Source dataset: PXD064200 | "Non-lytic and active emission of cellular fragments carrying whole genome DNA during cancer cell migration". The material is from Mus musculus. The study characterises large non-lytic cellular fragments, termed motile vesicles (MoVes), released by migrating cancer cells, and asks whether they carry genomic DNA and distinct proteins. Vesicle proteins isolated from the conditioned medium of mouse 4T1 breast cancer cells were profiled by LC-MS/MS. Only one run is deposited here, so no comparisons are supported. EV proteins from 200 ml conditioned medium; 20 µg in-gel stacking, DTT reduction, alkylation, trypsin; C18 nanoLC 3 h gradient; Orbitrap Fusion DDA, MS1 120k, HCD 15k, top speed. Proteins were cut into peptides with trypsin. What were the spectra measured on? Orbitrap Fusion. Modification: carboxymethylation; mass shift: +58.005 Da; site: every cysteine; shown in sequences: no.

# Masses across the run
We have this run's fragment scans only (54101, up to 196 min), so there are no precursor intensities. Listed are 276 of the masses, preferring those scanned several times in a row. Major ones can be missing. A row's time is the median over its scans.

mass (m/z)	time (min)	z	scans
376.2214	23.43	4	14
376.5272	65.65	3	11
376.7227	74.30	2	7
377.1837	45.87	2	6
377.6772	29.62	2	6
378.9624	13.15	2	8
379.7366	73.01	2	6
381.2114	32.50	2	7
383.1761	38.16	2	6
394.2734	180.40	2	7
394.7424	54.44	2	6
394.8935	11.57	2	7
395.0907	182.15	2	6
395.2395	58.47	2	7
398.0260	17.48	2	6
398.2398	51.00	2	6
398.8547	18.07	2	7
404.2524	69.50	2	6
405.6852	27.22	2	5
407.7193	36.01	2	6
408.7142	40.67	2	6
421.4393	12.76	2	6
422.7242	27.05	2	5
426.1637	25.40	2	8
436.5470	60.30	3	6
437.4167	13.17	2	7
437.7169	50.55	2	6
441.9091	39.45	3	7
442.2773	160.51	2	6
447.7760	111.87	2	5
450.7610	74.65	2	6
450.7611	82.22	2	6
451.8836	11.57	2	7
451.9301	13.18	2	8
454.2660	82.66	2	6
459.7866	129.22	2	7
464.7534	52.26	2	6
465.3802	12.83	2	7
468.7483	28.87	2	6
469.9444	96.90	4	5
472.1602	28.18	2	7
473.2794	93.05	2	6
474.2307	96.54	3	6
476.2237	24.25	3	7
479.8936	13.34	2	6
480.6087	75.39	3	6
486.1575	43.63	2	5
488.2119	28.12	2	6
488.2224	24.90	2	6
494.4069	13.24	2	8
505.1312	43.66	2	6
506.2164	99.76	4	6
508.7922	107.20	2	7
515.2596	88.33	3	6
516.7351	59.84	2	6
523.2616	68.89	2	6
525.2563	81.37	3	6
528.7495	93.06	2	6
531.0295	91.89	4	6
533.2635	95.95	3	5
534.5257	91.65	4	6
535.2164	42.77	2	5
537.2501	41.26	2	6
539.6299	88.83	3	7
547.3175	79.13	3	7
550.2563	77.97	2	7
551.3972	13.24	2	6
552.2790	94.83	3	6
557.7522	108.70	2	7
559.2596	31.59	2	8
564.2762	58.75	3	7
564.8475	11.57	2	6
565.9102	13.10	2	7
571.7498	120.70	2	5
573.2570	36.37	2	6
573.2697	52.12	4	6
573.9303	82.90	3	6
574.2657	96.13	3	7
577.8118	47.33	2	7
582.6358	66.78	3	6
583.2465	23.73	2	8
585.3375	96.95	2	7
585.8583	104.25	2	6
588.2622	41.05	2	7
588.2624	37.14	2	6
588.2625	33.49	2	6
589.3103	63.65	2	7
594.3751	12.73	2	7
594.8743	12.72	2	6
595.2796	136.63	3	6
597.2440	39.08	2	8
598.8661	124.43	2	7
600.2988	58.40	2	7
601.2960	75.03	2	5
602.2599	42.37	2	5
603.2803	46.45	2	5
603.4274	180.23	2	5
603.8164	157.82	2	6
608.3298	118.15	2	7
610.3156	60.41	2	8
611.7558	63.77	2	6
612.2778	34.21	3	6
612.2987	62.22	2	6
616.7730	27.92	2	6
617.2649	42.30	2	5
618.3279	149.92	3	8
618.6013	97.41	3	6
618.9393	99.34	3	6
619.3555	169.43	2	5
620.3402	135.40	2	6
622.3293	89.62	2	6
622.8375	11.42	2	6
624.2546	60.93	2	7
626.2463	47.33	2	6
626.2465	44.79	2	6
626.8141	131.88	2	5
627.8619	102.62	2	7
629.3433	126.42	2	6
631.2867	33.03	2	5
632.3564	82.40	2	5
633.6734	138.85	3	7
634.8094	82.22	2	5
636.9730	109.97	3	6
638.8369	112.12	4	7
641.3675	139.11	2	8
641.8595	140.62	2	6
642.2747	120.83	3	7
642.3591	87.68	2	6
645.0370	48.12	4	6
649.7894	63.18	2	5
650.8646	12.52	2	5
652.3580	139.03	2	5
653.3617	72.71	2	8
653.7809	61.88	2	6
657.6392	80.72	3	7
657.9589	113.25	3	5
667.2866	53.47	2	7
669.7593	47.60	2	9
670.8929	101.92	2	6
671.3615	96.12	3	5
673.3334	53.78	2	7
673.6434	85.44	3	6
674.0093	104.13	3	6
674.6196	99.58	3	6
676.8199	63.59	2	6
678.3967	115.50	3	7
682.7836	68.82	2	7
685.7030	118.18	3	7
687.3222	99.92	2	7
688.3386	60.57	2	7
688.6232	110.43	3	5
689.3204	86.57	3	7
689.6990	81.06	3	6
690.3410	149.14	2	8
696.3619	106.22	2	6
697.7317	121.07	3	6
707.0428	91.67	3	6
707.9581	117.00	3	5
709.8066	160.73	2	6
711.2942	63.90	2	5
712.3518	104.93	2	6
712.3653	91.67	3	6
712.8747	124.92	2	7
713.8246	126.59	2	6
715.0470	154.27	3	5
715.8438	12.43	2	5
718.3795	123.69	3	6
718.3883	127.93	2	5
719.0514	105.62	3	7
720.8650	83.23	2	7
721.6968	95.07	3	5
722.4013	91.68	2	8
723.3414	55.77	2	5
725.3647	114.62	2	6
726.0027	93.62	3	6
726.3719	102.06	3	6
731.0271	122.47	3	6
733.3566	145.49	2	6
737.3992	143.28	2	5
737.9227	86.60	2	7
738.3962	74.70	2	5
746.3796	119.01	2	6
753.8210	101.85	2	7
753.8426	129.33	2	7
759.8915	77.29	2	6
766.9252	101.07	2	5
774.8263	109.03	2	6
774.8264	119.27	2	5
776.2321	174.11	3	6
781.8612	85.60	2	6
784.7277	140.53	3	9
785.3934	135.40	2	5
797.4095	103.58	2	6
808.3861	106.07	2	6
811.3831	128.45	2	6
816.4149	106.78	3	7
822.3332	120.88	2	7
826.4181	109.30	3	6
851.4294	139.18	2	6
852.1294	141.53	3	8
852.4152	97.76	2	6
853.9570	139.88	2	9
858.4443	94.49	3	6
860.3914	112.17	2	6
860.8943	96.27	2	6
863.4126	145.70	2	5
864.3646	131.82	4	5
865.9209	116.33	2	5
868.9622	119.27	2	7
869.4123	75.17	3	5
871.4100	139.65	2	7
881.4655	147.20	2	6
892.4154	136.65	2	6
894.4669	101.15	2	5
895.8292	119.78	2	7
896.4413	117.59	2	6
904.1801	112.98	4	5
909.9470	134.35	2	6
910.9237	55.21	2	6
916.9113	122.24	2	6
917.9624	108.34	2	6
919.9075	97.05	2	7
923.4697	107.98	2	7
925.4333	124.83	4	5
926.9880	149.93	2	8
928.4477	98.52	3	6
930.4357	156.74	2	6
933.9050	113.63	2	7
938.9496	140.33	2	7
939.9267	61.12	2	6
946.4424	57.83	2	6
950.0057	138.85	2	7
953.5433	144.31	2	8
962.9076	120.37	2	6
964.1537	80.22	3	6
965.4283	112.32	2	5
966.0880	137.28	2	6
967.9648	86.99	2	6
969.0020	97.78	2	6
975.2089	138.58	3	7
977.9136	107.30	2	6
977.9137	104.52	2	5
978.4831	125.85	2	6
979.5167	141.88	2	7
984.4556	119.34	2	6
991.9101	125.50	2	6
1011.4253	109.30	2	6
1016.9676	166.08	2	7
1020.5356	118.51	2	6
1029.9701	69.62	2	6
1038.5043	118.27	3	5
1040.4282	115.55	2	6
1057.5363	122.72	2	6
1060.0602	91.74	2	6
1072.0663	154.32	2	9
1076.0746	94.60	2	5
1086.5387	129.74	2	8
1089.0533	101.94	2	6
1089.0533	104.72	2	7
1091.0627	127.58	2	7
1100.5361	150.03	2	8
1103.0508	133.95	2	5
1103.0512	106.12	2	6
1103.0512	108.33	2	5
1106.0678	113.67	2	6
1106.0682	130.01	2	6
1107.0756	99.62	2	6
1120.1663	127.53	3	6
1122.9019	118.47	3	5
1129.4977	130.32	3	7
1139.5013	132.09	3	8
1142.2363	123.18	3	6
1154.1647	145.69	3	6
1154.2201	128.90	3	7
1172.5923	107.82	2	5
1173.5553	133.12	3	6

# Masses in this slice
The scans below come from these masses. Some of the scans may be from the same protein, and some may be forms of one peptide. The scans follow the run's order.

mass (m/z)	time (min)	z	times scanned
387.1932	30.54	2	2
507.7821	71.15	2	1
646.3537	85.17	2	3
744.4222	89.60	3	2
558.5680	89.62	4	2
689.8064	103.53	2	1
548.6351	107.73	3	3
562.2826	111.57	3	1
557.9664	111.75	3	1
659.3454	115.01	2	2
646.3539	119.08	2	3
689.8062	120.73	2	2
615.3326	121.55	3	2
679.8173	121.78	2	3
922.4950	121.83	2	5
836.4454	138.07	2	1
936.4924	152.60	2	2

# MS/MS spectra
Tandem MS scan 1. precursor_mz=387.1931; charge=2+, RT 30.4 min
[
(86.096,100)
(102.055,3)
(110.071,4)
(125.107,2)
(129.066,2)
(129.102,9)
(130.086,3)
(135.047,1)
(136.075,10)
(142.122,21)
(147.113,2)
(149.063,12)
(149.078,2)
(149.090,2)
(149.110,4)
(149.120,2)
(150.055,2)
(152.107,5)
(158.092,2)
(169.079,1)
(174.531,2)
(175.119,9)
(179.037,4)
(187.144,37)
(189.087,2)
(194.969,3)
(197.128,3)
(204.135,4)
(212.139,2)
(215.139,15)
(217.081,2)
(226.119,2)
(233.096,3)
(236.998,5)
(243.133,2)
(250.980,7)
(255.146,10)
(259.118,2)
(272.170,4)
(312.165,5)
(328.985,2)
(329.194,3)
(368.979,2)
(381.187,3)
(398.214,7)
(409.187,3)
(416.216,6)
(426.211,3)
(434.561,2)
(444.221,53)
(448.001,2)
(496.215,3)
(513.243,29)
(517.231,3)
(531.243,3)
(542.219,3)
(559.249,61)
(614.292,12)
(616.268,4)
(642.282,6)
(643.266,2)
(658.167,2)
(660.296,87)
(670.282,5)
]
Peak annotations:
175.119  y1 +R
272.170  y2 +P
329.194  y3 +G
444.221  y4 +S[+27.9949]
559.249  y5 +D
660.296  y6 +T
215.139  b2 +IT
158.092  y1-NH3
255.146  y2-NH3
312.165  y3-NH3
426.211  y4-H2O
542.219  y5-NH3
642.282  y6-H2O
643.266  y6-NH3
197.128  b2-H2O
187.144  a2
189.087  int(TD-CO)
217.081  int(TD)
86.096  Imm-L/I
Top hit: ITDS[+27.9949]GPR, 90%

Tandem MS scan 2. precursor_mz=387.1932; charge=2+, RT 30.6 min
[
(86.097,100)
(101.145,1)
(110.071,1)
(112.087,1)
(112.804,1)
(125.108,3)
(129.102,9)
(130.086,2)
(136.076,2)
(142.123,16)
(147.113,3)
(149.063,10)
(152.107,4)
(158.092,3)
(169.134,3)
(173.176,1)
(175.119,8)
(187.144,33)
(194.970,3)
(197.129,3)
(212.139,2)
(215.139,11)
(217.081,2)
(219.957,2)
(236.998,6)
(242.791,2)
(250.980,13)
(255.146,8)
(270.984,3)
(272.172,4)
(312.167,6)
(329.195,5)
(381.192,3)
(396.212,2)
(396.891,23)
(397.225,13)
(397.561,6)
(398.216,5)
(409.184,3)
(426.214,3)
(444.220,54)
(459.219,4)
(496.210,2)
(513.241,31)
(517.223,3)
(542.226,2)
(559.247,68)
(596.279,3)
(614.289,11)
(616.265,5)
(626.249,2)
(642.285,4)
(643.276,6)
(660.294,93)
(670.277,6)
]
Same precursor as scan 1 and at about the same time. The peaks in common include scan 1's b2, y1, y2, y3, y4, y5 and y6.
Peak annotations:
175.119  y1 +R
272.172  y2 +P
329.195  y3 +G
444.220  y4 +S[+27.9949]
559.247  y5 +D
660.294  y6 +T
215.139  b2 +IT
158.092  y1-NH3
255.146  y2-NH3
312.167  y3-NH3
426.214  y4-H2O
542.226  y5-NH3
642.285  y6-H2O
197.129  b2-H2O
187.144  a2
217.081  int(TD)
86.097  Imm-L/I
112.087  Imm-R-NH3
Top hit: ITDS[+27.9949]GPR, 90%

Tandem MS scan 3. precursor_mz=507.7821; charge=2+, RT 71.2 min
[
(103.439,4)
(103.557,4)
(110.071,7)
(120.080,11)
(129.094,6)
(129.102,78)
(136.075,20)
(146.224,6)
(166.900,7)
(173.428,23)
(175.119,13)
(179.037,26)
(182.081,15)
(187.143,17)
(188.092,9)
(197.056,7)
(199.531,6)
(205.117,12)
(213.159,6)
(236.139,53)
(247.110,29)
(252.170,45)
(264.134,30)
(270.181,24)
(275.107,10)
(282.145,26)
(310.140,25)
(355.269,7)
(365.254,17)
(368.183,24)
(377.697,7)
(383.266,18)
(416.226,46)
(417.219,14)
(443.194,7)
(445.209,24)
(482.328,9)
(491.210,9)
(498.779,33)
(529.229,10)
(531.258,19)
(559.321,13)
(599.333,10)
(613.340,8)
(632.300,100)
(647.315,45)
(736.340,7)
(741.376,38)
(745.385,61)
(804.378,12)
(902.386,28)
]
Peak annotations:
175.119  y1 +R
416.226  y4 +SGP
531.258  y5 +D
632.300  y6 +T
745.385  y7 +I
270.181  b2 +[+27.9949]-LK
383.266  b3 +I
252.170  b2-H2O
365.254  b3-H2O
355.269  a3
498.779  precursor-H2O 2+
Top hit: [+27.9949]-LKITDSGPR, 85% / other, 15%

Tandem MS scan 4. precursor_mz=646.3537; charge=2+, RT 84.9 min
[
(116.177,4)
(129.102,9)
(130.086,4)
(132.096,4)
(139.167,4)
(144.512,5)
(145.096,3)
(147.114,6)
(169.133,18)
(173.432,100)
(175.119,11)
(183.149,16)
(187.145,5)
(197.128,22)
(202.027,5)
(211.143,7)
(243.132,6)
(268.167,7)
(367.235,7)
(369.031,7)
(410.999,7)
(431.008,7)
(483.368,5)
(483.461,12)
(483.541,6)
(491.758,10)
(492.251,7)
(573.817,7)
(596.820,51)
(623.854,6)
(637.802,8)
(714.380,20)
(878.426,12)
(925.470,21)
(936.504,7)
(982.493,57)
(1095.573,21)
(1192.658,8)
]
Peak annotations:
175.119  y1 +R
714.380  y6
925.470  y8 +PN
982.493  y9 +G
491.758  y9 2+
1095.573  y10 +I
596.820  y11 2+ +P
197.128  b2 +VP
367.235  b4 +IG
169.133  a2
183.149  int(PI-CO)
211.143  int(PI)
268.167  int(PIG)
Top hit: VPIGPNPVLS[+27.9949]DR, 85% / other, 15%

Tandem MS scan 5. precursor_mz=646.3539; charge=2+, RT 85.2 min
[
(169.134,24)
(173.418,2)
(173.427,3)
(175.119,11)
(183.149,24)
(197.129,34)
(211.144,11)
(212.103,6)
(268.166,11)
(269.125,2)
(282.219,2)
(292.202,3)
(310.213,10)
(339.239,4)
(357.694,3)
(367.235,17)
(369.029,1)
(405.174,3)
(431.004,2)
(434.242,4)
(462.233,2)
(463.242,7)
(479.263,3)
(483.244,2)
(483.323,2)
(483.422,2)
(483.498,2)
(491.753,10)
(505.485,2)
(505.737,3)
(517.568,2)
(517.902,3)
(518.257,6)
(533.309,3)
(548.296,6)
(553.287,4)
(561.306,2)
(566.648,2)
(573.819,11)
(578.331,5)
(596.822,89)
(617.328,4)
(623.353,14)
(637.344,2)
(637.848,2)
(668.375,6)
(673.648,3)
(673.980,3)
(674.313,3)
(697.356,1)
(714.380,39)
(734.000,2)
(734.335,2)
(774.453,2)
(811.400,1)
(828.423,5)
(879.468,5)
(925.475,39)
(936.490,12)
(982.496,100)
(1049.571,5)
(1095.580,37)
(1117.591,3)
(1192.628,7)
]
The same precursor as scan 4 and at about the same time. The peaks in common include scan 4's b4, y1, y6, y8, y9, y9 2+, y10 and y11 2+.
Peak annotations:
175.119  y1 +R
405.174  y3 +S[+27.9949]D
518.257  y4 +L
617.328  y5 +V
714.380  y6 +P
357.694  y6 2+
828.423  y7 +N
925.475  y8 +P
463.242  y8 2+
982.496  y9 +G
491.753  y9 2+
1095.580  y10 +I
548.296  y10 2+
1192.628  y11 +P
596.822  y11 2+
197.129  b2 +VP
310.213  b3 +I
367.235  b4 +G
578.331  b6 +PN
774.453  b8 +PV
1117.591  b11 +LS[+27.9949]D
697.356  y6-NH3
811.400  y7-NH3
483.244  y9-NH3 2+
292.202  b3-H2O
561.306  b6-NH3
169.134  a2
282.219  a3
339.239  a4
637.344  precursor-H2O 2+
637.848  precursor-NH3 2+
183.149  int(PI-CO)
211.144  int(PI)
212.103  int(PN)
268.166  int(PIG)
269.125  int(GPN)
479.263  int(PIGPN)
Top hit: VPIGPNPVLS[+27.9949]DR, 90%

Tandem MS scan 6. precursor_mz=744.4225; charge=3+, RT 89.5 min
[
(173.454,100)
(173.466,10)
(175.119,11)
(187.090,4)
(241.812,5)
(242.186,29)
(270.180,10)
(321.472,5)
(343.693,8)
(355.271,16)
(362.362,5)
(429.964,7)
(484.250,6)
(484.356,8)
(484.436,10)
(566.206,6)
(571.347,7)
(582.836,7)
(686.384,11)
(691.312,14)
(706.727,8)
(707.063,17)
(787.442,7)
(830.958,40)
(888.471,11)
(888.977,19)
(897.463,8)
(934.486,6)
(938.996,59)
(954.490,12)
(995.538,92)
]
Peak annotations:
175.119  y1 +R
686.384  y6
343.693  y6 2+
954.490  y9 +GPN
787.442  y15 2+
830.958  y16 2+ +S
888.471  y17 2+ +D
938.996  y18 2+ +T
995.538  y19 2+ +I
706.727  y20 3+ +K
242.186  b2 +LK
355.271  b3 +I
571.347  b5 +TD
582.836  b11 2+
707.063  y20 3+ 13C
888.977  y17 2+ 13C
Top hit: LKITDSGPRVPIGPNPVLSDR, 99%

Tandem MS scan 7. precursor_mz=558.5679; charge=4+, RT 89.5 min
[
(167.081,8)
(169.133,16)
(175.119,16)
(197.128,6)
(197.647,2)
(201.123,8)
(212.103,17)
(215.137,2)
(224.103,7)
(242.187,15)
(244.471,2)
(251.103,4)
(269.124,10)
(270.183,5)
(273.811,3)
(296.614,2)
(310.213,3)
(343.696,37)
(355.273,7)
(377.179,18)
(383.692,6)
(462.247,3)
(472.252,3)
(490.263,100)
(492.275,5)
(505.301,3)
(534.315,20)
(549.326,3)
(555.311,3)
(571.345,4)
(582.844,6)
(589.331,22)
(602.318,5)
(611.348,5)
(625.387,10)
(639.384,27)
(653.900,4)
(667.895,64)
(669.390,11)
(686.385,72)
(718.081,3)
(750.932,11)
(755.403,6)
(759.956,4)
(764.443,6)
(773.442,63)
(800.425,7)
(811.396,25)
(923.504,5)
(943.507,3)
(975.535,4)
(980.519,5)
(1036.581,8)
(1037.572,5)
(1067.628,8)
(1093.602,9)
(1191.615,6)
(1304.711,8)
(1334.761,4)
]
Same neutral mass as scan 6, in a different charge state and at about the same time. Shared peaks include that scan's b2, b3, b5, b11 2+, y1, y6 and y6 2+.
Peak annotations:
175.119  y1 +R
377.179  y3 +SD
490.263  y4 +L
589.331  y5 +V
686.385  y6 +P
343.696  y6 2+
800.425  y7 +N
242.187  b2 +LK
355.273  b3 +I
571.345  b5 +TD
1067.628  b10
534.315  b10 2+
582.844  b11 2+ +P
639.384  b12 2+ +I
667.895  b13 2+ +G
773.442  b15 2+ +PN
472.252  y4-H2O
169.133  b3-H2O 2+
764.443  b15-H2O 2+
197.128  int(VP)
201.123  int(LS)
212.103  int(PN)
269.124  int(GPN)
310.213  int(VPI)
Top hit: LKITDSGPRVPIGPNPVLSDR, 99%

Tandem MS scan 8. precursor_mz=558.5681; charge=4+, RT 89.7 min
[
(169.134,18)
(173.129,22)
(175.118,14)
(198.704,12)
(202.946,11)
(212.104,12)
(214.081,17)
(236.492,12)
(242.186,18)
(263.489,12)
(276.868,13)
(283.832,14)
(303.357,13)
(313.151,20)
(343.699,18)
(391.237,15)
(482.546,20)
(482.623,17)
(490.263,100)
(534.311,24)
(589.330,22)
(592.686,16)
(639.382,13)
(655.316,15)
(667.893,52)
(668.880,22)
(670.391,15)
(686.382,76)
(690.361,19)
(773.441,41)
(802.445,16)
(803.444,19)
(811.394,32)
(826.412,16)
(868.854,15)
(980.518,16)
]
The same precursor as scan 7 and at about the same time. The peaks in common include scan 7's b12 2+, b13 2+, b15 2+, y1, y4, y5, y6 and y6 2+.
Peak annotations:
175.118  y1 +R
490.263  y4 +LSD
589.330  y5 +V
686.382  y6 +P
343.699  y6 2+
242.186  b2 +LK
534.311  b10 2+
639.382  b12 2+ +PI
667.893  b13 2+ +G
773.441  b15 2+ +PN
169.134  b3-H2O 2+
212.104  int(PN)
Top hit: LKITDSGPRVPIGPNPVLSDR, 90%

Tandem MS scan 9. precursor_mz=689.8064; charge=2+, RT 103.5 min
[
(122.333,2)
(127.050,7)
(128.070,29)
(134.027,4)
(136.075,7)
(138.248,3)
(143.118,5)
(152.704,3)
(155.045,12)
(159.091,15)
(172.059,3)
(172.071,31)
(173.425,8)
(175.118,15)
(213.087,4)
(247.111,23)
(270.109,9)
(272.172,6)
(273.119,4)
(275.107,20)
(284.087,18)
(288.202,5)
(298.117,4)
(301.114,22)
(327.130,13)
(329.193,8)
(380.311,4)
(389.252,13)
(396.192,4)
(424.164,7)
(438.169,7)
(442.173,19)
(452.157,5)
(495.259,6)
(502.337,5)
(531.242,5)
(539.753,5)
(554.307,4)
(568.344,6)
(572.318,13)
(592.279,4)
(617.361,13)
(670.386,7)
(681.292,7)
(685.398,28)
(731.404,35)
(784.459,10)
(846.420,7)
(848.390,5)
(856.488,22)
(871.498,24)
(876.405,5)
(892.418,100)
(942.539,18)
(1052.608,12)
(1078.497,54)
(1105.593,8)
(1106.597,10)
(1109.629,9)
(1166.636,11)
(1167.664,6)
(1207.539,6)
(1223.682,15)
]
Peak annotations:
175.118  y1 +R
288.202  y2 +I
389.252  y3 +T
502.337  y4 +L
617.361  y5 +S[+27.9949]
731.404  y6 +N
892.418  y7 +C
1078.497  y8 +W
539.753  y8 2+
1207.539  y9 +E
172.071  b2 +GN
301.114  b3 +E
531.242  y8-NH3 2+
155.045  b2-NH3
284.087  b3-NH3
273.119  a3
681.292  precursor-NH3 2+
159.091  Imm-W
Top hit: GNEWCNS[+27.9949]LTIR, 90%

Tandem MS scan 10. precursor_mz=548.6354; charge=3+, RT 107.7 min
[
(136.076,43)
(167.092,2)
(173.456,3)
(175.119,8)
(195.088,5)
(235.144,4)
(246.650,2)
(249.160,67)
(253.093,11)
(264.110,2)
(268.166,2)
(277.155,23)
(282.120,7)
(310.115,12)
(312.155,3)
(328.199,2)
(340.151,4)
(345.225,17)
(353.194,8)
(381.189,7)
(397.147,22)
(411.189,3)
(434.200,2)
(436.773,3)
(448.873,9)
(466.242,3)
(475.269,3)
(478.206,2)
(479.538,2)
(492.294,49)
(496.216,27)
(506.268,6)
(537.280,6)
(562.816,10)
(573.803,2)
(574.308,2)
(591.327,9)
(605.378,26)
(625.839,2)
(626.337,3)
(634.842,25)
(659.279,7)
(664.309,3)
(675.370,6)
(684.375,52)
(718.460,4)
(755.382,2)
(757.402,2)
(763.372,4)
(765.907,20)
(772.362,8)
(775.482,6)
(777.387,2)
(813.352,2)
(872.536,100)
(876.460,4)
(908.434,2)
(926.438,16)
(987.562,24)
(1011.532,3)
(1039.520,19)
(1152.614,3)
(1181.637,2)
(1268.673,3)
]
Peak annotations:
175.119  y1 +R
345.225  y3 +GI
492.294  y4 +F
246.650  y4 2+
605.378  y5 +I
718.460  y6 +L
775.482  y7 +G
872.536  y8 +P
436.773  y8 2+
987.562  y9 +D
562.816  y10 2+ +H
1181.637  y11 +G
591.327  y11 2+
1268.673  y12 +S
634.842  y12 2+
684.375  y13 2+ +V
765.907  y14 2+ +Y
277.155  b2 +LY
772.362  b7
926.438  b9 +PG
1039.520  b10 +L
1152.614  b11 +I
328.199  y3-NH3
475.269  y4-NH3
625.839  y12-H2O 2+
675.370  y13-H2O 2+
908.434  b9-H2O
249.160  a2
1011.532  a10
167.092  int(GH-CO)
195.088  int(GH)
253.093  int(HD)
264.110  int(SGH-H2O)
268.166  int(PGL)
282.120  int(SGH)
310.115  int(GHD)
381.189  int(VSGH)
397.147  int(SGHD)
136.076  Imm-Y
626.337  y12-H2O 2+ 13C
Top hit: LYVSGHDPGLIFGIR, 99%

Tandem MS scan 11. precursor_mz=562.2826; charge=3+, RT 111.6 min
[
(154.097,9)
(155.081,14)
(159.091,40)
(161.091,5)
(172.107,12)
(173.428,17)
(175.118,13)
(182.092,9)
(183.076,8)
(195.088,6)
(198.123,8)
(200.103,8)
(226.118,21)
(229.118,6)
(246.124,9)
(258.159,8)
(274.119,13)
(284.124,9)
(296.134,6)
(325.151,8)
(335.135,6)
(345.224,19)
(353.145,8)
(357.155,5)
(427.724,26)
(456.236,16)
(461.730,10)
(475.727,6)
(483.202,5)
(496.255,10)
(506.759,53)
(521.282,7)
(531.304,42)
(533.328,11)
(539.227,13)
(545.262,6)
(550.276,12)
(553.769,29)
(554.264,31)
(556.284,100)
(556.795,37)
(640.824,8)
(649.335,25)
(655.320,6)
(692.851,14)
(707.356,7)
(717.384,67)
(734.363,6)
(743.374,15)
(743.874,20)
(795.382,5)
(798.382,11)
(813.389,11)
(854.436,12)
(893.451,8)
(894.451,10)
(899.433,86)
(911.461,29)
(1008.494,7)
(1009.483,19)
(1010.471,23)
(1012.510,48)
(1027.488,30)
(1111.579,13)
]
Peak annotations:
175.118  y1 +R
345.224  y3 +GL
531.304  y4 +W
717.384  y5 +W
854.436  y6 +H
427.724  y6 2+
911.461  y7 +G
456.236  y7 2+
1012.510  y8 +T
506.759  y8 2+
1111.579  y9 +V
649.335  y10 2+ +W
692.851  y11 2+ +S
743.374  y12 2+ +T
200.103  b2 +QA
640.824  y10-NH3 2+
734.363  y12-H2O 2+
182.092  b2-H2O
183.076  b2-NH3
284.124  b3-NH3
655.320  b6-H2O
813.389  b8-H2O
475.727  b9-H2O 2+
172.107  a2
195.088  int(GH)
246.124  int(SW-CO)
274.119  int(SW)
296.134  int(TGH)
159.091  Imm-W
743.874  y12 2+ 13C
Top hit: QATSWVTGHWWGLR, 99%

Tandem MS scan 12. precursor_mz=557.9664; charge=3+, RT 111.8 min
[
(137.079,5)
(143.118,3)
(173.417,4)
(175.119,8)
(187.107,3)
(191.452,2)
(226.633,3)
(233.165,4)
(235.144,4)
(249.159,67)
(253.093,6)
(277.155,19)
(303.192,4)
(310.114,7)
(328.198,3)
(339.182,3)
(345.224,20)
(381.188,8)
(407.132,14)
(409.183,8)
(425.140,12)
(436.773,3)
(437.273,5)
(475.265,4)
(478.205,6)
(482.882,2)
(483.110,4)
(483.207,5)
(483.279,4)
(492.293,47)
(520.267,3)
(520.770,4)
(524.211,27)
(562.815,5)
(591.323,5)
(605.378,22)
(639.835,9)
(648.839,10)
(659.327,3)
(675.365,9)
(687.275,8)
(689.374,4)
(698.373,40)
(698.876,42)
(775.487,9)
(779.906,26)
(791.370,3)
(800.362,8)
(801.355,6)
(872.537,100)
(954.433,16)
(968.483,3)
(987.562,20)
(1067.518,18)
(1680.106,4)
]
Against scan 10, the neutral mass is about 27.99 Da heavier. Shared peaks include that scan's y4, y5, y7, y8, y8 2+, y9, y10 2+ and y11 2+. Moved by the same mass, divided by the ion's charge: that scan's b7 to 800.362, b9 to 954.433, b10 to 1067.518, y12 2+ to 648.839, y13 2+ to 698.373.
Peak annotations:
175.119  y1 +R
345.224  y3 +GI
492.293  y4 +F
605.378  y5 +I
303.192  y5 2+
775.487  y7 +GL
872.537  y8 +P
436.773  y8 2+
987.562  y9 +D
562.815  y10 2+ +H
591.323  y11 2+ +G
648.839  y12 2+ +S[+27.9949]
698.373  y13 2+ +V
779.906  y14 2+ +Y
277.155  b2 +LY
800.362  b7
954.433  b9 +PG
1067.518  b10 +L
328.198  y3-NH3
475.265  y4-NH3
639.835  y12-H2O 2+
689.374  y13-H2O 2+
249.159  a2
253.093  int(HD)
310.114  int(S[+27.9949]GH)
409.183  int(VS[+27.9949]GH)
425.140  int(S[+27.9949]GHD)
698.876  y13 2+ 13C
Top hit: LYVS[+27.9949]GHDPGLIFGIR, 90%

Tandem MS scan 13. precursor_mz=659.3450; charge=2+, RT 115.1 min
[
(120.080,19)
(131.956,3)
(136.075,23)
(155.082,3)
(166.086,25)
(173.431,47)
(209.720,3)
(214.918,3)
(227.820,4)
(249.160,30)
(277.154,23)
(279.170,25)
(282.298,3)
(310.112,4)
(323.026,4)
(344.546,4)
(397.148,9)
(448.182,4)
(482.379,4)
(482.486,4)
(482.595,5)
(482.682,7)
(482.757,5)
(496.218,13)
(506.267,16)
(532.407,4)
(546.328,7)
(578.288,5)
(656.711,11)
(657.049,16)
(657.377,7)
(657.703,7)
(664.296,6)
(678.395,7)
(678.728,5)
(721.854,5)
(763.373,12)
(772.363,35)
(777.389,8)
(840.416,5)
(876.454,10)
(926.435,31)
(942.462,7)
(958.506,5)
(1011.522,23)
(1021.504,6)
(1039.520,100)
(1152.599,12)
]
Compared with scan 10, the neutral mass is about 326.21 Da lighter. The peaks in common include that scan's b2, b7, b9, b10 and b11. Shifted by that mass: that scan's y4 to 166.086 (y1 here), y5 to 279.170 (y2 here), y8 to 546.328 (y5 here), y12 to 942.462 (y9 here).
Peak annotations:
166.086  y1 +F
279.170  y2 +I
546.328  y5 +PGL
942.462  y9
277.154  b2 +LY
772.363  b7
926.435  b9 +PG
1039.520  b10 +L
1152.599  b11 +I
1021.504  b10-H2O
249.160  a2
1011.522  a10
155.082  int(PG)
310.112  int(GHD)
397.148  int(SGHD)
120.080  Imm-F
136.075  Imm-Y
Top hit: LYVSGHDPGLIF, 99%

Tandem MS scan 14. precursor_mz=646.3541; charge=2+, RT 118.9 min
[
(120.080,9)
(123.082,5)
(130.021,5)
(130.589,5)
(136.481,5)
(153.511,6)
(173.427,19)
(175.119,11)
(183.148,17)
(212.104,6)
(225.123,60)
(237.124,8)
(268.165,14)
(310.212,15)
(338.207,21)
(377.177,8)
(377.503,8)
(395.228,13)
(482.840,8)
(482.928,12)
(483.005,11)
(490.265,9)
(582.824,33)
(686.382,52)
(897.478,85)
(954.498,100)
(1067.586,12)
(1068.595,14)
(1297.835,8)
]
Compared with scan 7, the neutral mass is about 939.55 Da lighter. Shared peaks include scan 7's y1, y3, y4 and y6.
Peak annotations:
175.119  y1 +R
377.177  y3 +SD
490.265  y4 +L
686.382  y6 +PV
897.478  y8 +PN
954.498  y9 +G
1067.586  y10 +I
582.824  y11 2+ +P
225.123  b2 +[+27.9949]-VP
338.207  b3 +I
395.228  b4 +G
310.212  a3
212.104  int(PN)
268.165  int(PIG)
1068.595  y10 13C
Top hit: [+27.9949]-VPIGPNPVLSDR, 90%

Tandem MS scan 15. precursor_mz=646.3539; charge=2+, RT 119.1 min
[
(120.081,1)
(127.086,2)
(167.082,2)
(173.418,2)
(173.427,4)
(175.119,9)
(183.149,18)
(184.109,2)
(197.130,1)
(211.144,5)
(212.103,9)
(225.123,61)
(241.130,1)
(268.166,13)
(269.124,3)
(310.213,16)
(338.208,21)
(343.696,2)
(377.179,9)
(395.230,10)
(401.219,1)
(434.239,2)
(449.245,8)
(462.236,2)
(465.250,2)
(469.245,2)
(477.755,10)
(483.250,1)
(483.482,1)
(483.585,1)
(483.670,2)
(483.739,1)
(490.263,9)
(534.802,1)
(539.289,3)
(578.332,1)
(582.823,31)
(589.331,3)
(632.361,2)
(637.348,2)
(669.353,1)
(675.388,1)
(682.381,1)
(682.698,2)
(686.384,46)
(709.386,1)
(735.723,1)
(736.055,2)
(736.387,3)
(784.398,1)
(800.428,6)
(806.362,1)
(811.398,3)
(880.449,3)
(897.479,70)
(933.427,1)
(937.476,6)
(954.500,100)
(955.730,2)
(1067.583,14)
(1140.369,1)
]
Same precursor as scan 14 and at about the same time. The peaks in common include that scan's y1, y3, y4, y6, y8, y9, y10 and y11 2+.
Peak annotations:
175.119  y1 +R
377.179  y3 +SD
490.263  y4 +L
589.331  y5 +V
686.384  y6 +P
343.696  y6 2+
800.428  y7 +N
897.479  y8 +P
449.245  y8 2+
954.500  y9 +G
477.755  y9 2+
1067.583  y10 +I
582.823  y11 2+ +P
225.123  b2 +[+27.9949]-VP
338.208  b3 +I
395.230  b4 +G
669.353  y6-NH3
880.449  y8-NH3
937.476  y9-NH3
469.245  y9-NH3 2+
197.130  a2
310.213  a3
637.348  precursor-H2O 2+
183.149  int(PI-CO)
184.109  int(PN-CO)
211.144  int(PI)
212.103  int(PN)
268.166  int(PIG)
269.124  int(GPN)
Top hit: [+27.9949]-VPIGPNPVLSDR, 90%

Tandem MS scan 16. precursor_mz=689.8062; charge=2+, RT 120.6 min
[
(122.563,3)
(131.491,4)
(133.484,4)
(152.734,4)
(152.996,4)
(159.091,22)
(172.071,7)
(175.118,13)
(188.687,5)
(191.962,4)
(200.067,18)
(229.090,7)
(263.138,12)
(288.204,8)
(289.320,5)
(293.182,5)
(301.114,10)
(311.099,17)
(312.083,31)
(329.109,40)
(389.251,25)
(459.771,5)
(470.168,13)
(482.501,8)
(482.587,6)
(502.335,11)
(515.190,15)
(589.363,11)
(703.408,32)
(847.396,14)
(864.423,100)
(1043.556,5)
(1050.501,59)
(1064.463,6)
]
Same precursor as scan 9, but 17 min later. A modification may sit on another residue here, which would move the fragments between the two sites. Shared peaks include that scan's y1, y2, y3 and y4.
Peak annotations:
175.118  y1 +R
288.204  y2 +I
389.251  y3 +T
502.335  y4 +L
589.363  y5 +S
703.408  y6 +N
864.423  y7 +C
1050.501  y8 +W
200.067  b2 +[+27.9949]-GN
329.109  b3 +E
515.190  b4 +W
847.396  y7-NH3
311.099  b3-H2O
312.083  b3-NH3
172.071  a2
301.114  a3
159.091  Imm-W
Top hit: [+27.9949]-GNEWCNSLTIR, 85% / other, 15%

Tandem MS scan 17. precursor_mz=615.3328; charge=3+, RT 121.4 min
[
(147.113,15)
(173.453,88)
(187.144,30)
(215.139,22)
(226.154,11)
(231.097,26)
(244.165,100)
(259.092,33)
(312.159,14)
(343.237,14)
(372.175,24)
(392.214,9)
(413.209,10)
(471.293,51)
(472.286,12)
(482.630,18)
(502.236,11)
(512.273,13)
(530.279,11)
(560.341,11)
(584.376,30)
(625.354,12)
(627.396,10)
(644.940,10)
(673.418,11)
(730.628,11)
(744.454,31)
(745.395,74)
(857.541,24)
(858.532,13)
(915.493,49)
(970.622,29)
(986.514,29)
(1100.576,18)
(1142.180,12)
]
Peak annotations:
147.113  y1 +K
244.165  y2 +P
343.237  y3 +V
471.293  y5 +GA
584.376  y6 +I
745.395  y7 +C
915.493  y9 +GL
1100.576  y11 +GQ
215.139  b2 +LT
986.514  b10
226.154  y2-H2O
625.354  b6-H2O
187.144  a2
Top hit: LTLSEVTGQGLCIGAVPK, 99%

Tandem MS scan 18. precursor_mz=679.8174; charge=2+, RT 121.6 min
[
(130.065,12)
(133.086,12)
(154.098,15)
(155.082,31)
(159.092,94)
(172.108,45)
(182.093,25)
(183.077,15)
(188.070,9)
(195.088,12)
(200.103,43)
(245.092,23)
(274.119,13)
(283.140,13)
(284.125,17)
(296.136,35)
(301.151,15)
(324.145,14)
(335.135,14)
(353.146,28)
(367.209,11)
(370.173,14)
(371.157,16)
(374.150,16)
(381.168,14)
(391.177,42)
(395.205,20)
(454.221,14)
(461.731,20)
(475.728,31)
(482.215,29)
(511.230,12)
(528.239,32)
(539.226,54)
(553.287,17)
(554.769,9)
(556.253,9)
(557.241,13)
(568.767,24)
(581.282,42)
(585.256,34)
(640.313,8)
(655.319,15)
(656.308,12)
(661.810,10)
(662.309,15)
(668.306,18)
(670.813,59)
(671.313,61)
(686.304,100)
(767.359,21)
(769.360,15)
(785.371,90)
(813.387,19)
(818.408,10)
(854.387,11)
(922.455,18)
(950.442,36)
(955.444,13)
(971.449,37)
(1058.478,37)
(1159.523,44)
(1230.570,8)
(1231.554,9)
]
Relative to scan 11, the neutral mass is about 326.21 Da lighter. The peaks in common include that scan's b2. Shifted by that mass: scan 11's y5 to 391.177 (y2 here), y6 to 528.239 (y3 here), y7 to 585.256 (y4 here), y8 to 686.304 (y5 here), y9 to 785.371 (y6 here).
Peak annotations:
391.177  y2 +WW
528.239  y3 +H
585.256  y4 +G
686.304  y5 +T
785.371  y6 +V
971.449  y7 +W
1058.478  y8 +S
1159.523  y9 +T
1230.570  y10 +A
200.103  b2 +QA
301.151  b3 +T
767.359  y6-H2O
182.093  b2-H2O
183.077  b2-NH3
283.140  b3-H2O
284.125  b3-NH3
370.173  b4-H2O
371.157  b4-NH3
556.253  b5-H2O
557.241  b5-NH3
655.319  b6-H2O
656.308  b6-NH3
813.387  b8-H2O
950.442  b9-H2O
475.728  b9-H2O 2+
568.767  b10-H2O 2+
172.108  a2
670.813  precursor-H2O 2+
195.088  int(GH)
274.119  int(SW)
296.136  int(TGH)
324.145  int(HW)
381.168  int(GHW)
395.205  int(VTGH)
482.215  int(TGHW)
159.092  Imm-W
671.313  precursor-H2O 2+ 13C
Top hit: QATSWVTGHWW, 99%

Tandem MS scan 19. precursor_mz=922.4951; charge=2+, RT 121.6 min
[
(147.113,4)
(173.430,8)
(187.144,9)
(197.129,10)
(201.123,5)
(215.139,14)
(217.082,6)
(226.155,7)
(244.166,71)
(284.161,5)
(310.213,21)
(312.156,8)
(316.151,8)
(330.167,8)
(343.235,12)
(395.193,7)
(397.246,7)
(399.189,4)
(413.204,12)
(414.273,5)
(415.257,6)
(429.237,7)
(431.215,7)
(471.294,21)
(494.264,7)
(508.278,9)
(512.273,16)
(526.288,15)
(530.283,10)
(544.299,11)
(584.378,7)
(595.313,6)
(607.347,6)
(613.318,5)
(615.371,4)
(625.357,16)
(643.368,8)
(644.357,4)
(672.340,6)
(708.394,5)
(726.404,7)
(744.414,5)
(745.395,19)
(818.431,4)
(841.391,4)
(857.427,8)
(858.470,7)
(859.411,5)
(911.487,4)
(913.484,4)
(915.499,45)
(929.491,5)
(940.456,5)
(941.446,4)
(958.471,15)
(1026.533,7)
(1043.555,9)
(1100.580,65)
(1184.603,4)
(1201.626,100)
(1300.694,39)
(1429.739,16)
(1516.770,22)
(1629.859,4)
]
Same neutral mass as scan 17, at another charge and at about the same time. Shared peaks include scan 17's y1, y2, y3, y5, y6, y7, y9 and y11.
Peak annotations:
147.113  y1 +K
244.166  y2 +P
343.235  y3 +V
414.273  y4 +A
471.294  y5 +G
584.378  y6 +I
745.395  y7 +C
858.470  y8 +L
915.499  y9 +G
1043.555  y10 +Q
1100.580  y11 +G
1201.626  y12 +T
1300.694  y13 +V
1429.739  y14 +E
1516.770  y15 +S
1629.859  y16 +L
215.139  b2 +LT
415.257  b4 +LS
544.299  b5 +E
643.368  b6 +V
744.414  b7 +T
929.491  b9 +GQ
226.155  y2-H2O
1026.533  y10-NH3
1184.603  y12-NH3
197.129  b2-H2O
310.213  b3-H2O
397.246  b4-H2O
526.288  b5-H2O
625.357  b6-H2O
726.404  b7-H2O
911.487  b9-H2O
187.144  a2
615.371  a6
913.484  precursor-H2O 2+
201.123  int(LS)
217.082  int(SE)
312.156  int(LSE-H2O)
316.151  int(SEV)
330.167  int(LSE)
429.237  int(LSEV)
431.215  int(TLSE)
Top hit: LTLSEVTGQGLCIGAVPK, 99%

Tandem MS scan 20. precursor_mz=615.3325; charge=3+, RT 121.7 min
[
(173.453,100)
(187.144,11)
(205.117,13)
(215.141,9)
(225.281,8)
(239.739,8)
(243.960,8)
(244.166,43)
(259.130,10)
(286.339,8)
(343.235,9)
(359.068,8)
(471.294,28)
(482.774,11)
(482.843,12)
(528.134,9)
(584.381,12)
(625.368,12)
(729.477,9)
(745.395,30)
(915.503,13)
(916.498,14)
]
The same neutral mass as scan 19, at another charge and at about the same time. The peaks in common include that scan's b2, y2, y3, y5, y6, y7 and y9.
Peak annotations:
244.166  y2 +PK
343.235  y3 +V
471.294  y5 +GA
584.381  y6 +I
745.395  y7 +C
915.503  y9 +GL
215.141  b2 +LT
625.368  b6-H2O
187.144  a2
916.498  y9 13C
Top hit: LTLSEVTGQGLCIGAVPK, 90%

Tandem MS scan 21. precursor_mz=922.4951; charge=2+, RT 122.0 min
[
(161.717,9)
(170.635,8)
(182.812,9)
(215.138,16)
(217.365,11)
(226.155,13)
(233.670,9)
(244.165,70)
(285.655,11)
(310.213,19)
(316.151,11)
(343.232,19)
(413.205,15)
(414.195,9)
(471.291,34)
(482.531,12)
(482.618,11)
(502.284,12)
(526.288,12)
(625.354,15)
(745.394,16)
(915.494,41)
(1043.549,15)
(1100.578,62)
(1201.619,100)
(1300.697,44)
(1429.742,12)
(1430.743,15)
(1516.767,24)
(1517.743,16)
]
Same precursor as scan 19 and at about the same time. Shared peaks include scan 19's y7, y9, y10, y11, y12, y13, y14 and y15.
Peak annotations:
244.165  y2 +PK
343.232  y3 +V
471.291  y5 +GA
745.394  y7 +CI
915.494  y9 +GL
1043.549  y10 +Q
1100.578  y11 +G
1201.619  y12 +T
1300.697  y13 +V
1429.742  y14 +E
1516.767  y15 +S
215.138  b2 +LT
1430.743  b14
226.155  y2-H2O
310.213  b3-H2O
526.288  b5-H2O
625.354  b6-H2O
316.151  int(SEV)
Top hit: LTLSEVTGQGLCIGAVPK, 99%

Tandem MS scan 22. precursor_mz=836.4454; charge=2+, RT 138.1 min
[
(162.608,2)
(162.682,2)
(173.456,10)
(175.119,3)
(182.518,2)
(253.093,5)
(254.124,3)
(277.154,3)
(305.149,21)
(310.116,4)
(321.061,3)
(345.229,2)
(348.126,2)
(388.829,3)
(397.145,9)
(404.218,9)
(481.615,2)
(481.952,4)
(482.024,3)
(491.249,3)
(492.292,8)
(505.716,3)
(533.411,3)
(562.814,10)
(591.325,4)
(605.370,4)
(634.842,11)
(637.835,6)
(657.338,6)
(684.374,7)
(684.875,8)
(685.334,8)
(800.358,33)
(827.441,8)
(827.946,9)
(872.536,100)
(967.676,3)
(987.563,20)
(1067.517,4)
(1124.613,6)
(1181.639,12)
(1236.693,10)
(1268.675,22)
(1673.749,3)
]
The same neutral mass as scan 12, at another charge, but 26 min later. A modification may sit on another residue here, which would move the fragments between the two sites. Recurring here: that scan's b10, y1, y3, y4, y8, y9, y10 2+ and y11 2+.
Peak annotations:
175.119  y1 +R
345.229  y3 +GI
492.292  y4 +F
872.536  y8
987.563  y9 +D
1124.613  y10 +H
562.814  y10 2+
1181.639  y11 +G
591.325  y11 2+
1268.675  y12 +S
634.842  y12 2+
684.374  y13 2+ +V
305.149  b2 +[+27.9949]-LY
404.218  b3 +V
491.249  b4 +S
685.334  b6 +GH
800.358  b7 +D
1067.517  b10 +PGL
277.154  a2
657.338  a6
827.441  precursor-H2O 2+
253.093  int(HD)
310.116  int(GHD)
397.145  int(SGHD)
684.875  y13 2+ 13C
827.946  precursor-H2O 2+ 13C
Top hit: [+27.9949]-LYVSGHDPGLIFGIR, 75% / other, 25%

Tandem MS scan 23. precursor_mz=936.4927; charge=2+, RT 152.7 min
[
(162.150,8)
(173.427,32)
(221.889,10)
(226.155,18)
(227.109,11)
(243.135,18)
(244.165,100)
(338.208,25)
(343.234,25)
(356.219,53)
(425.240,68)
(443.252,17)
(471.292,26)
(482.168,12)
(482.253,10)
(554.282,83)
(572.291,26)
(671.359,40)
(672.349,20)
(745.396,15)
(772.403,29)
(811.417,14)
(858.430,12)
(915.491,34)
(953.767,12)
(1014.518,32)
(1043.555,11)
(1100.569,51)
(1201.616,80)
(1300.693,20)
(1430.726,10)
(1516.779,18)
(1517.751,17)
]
Against scan 17, the neutral mass is about 27.99 Da heavier. The peaks in common include scan 17's y2, y3, y5, y7, y9 and y11. Moved by the same mass: scan 17's b2 to 243.135, b10 to 1014.518.
Peak annotations:
244.165  y2 +PK
343.234  y3 +V
471.292  y5 +GA
745.396  y7 +CI
915.491  y9 +GL
1043.555  y10 +Q
1100.569  y11 +G
1201.616  y12 +T
1300.693  y13 +V
1516.779  y15 +SE
243.135  b2 +[+27.9949]-LT
356.219  b3 +L
443.252  b4 +S
572.291  b5 +E
671.359  b6 +V
772.403  b7 +T
1014.518  b10 +GQG
226.155  y2-H2O
338.208  b3-H2O
425.240  b4-H2O
554.282  b5-H2O
811.417  b8-H2O
Top hit: [+27.9949]-LTLSEVTGQGLCIGAVPK, 90%

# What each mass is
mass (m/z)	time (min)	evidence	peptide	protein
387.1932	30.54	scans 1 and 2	ITDS[+27.9949]GPR	env
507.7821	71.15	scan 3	[+27.9949]-LKITDSGPR	env
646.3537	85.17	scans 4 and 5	VPIGPNPVLS[+27.9949]DR	env
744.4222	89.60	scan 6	LKITDSGPRVPIGPNPVLSDR	env
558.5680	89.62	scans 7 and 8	LKITDSGPRVPIGPNPVLSDR	env
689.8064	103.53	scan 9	GNEWCNS[+27.9949]LTIR	env
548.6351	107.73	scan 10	LYVSGHDPGLIFGIR	env
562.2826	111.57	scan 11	QATSWVTGHWWGLR	env
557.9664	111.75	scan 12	LYVS[+27.9949]GHDPGLIFGIR	env
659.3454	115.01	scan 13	LYVSGHDPGLIF	env
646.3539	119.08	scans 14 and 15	[+27.9949]-VPIGPNPVLSDR	env
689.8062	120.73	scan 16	[+27.9949]-GNEWCNSLTIR	env
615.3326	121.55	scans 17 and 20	LTLSEVTGQGLCIGAVPK	env
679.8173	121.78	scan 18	QATSWVTGHWW	env
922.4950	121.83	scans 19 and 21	LTLSEVTGQGLCIGAVPK	env
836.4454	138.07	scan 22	[+27.9949]-LYVSGHDPGLIFGIR (uncertain)	env, if the peptide is right
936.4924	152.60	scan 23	[+27.9949]-LTLSEVTGQGLCIGAVPK	env

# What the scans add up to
- Scans 1, 2, 3, 4, 5, 6, 7, 8, 9, 10, 11, 12, 13, 14, 15, 16, 17, 18, 19, 20, 21 and 23: 10 peptides of Envelope glycoprotein (env, Q60589). These scans cover residues 211-221, 228-277 and 375-392 of its 669 residues. Scan 22 may belong here too.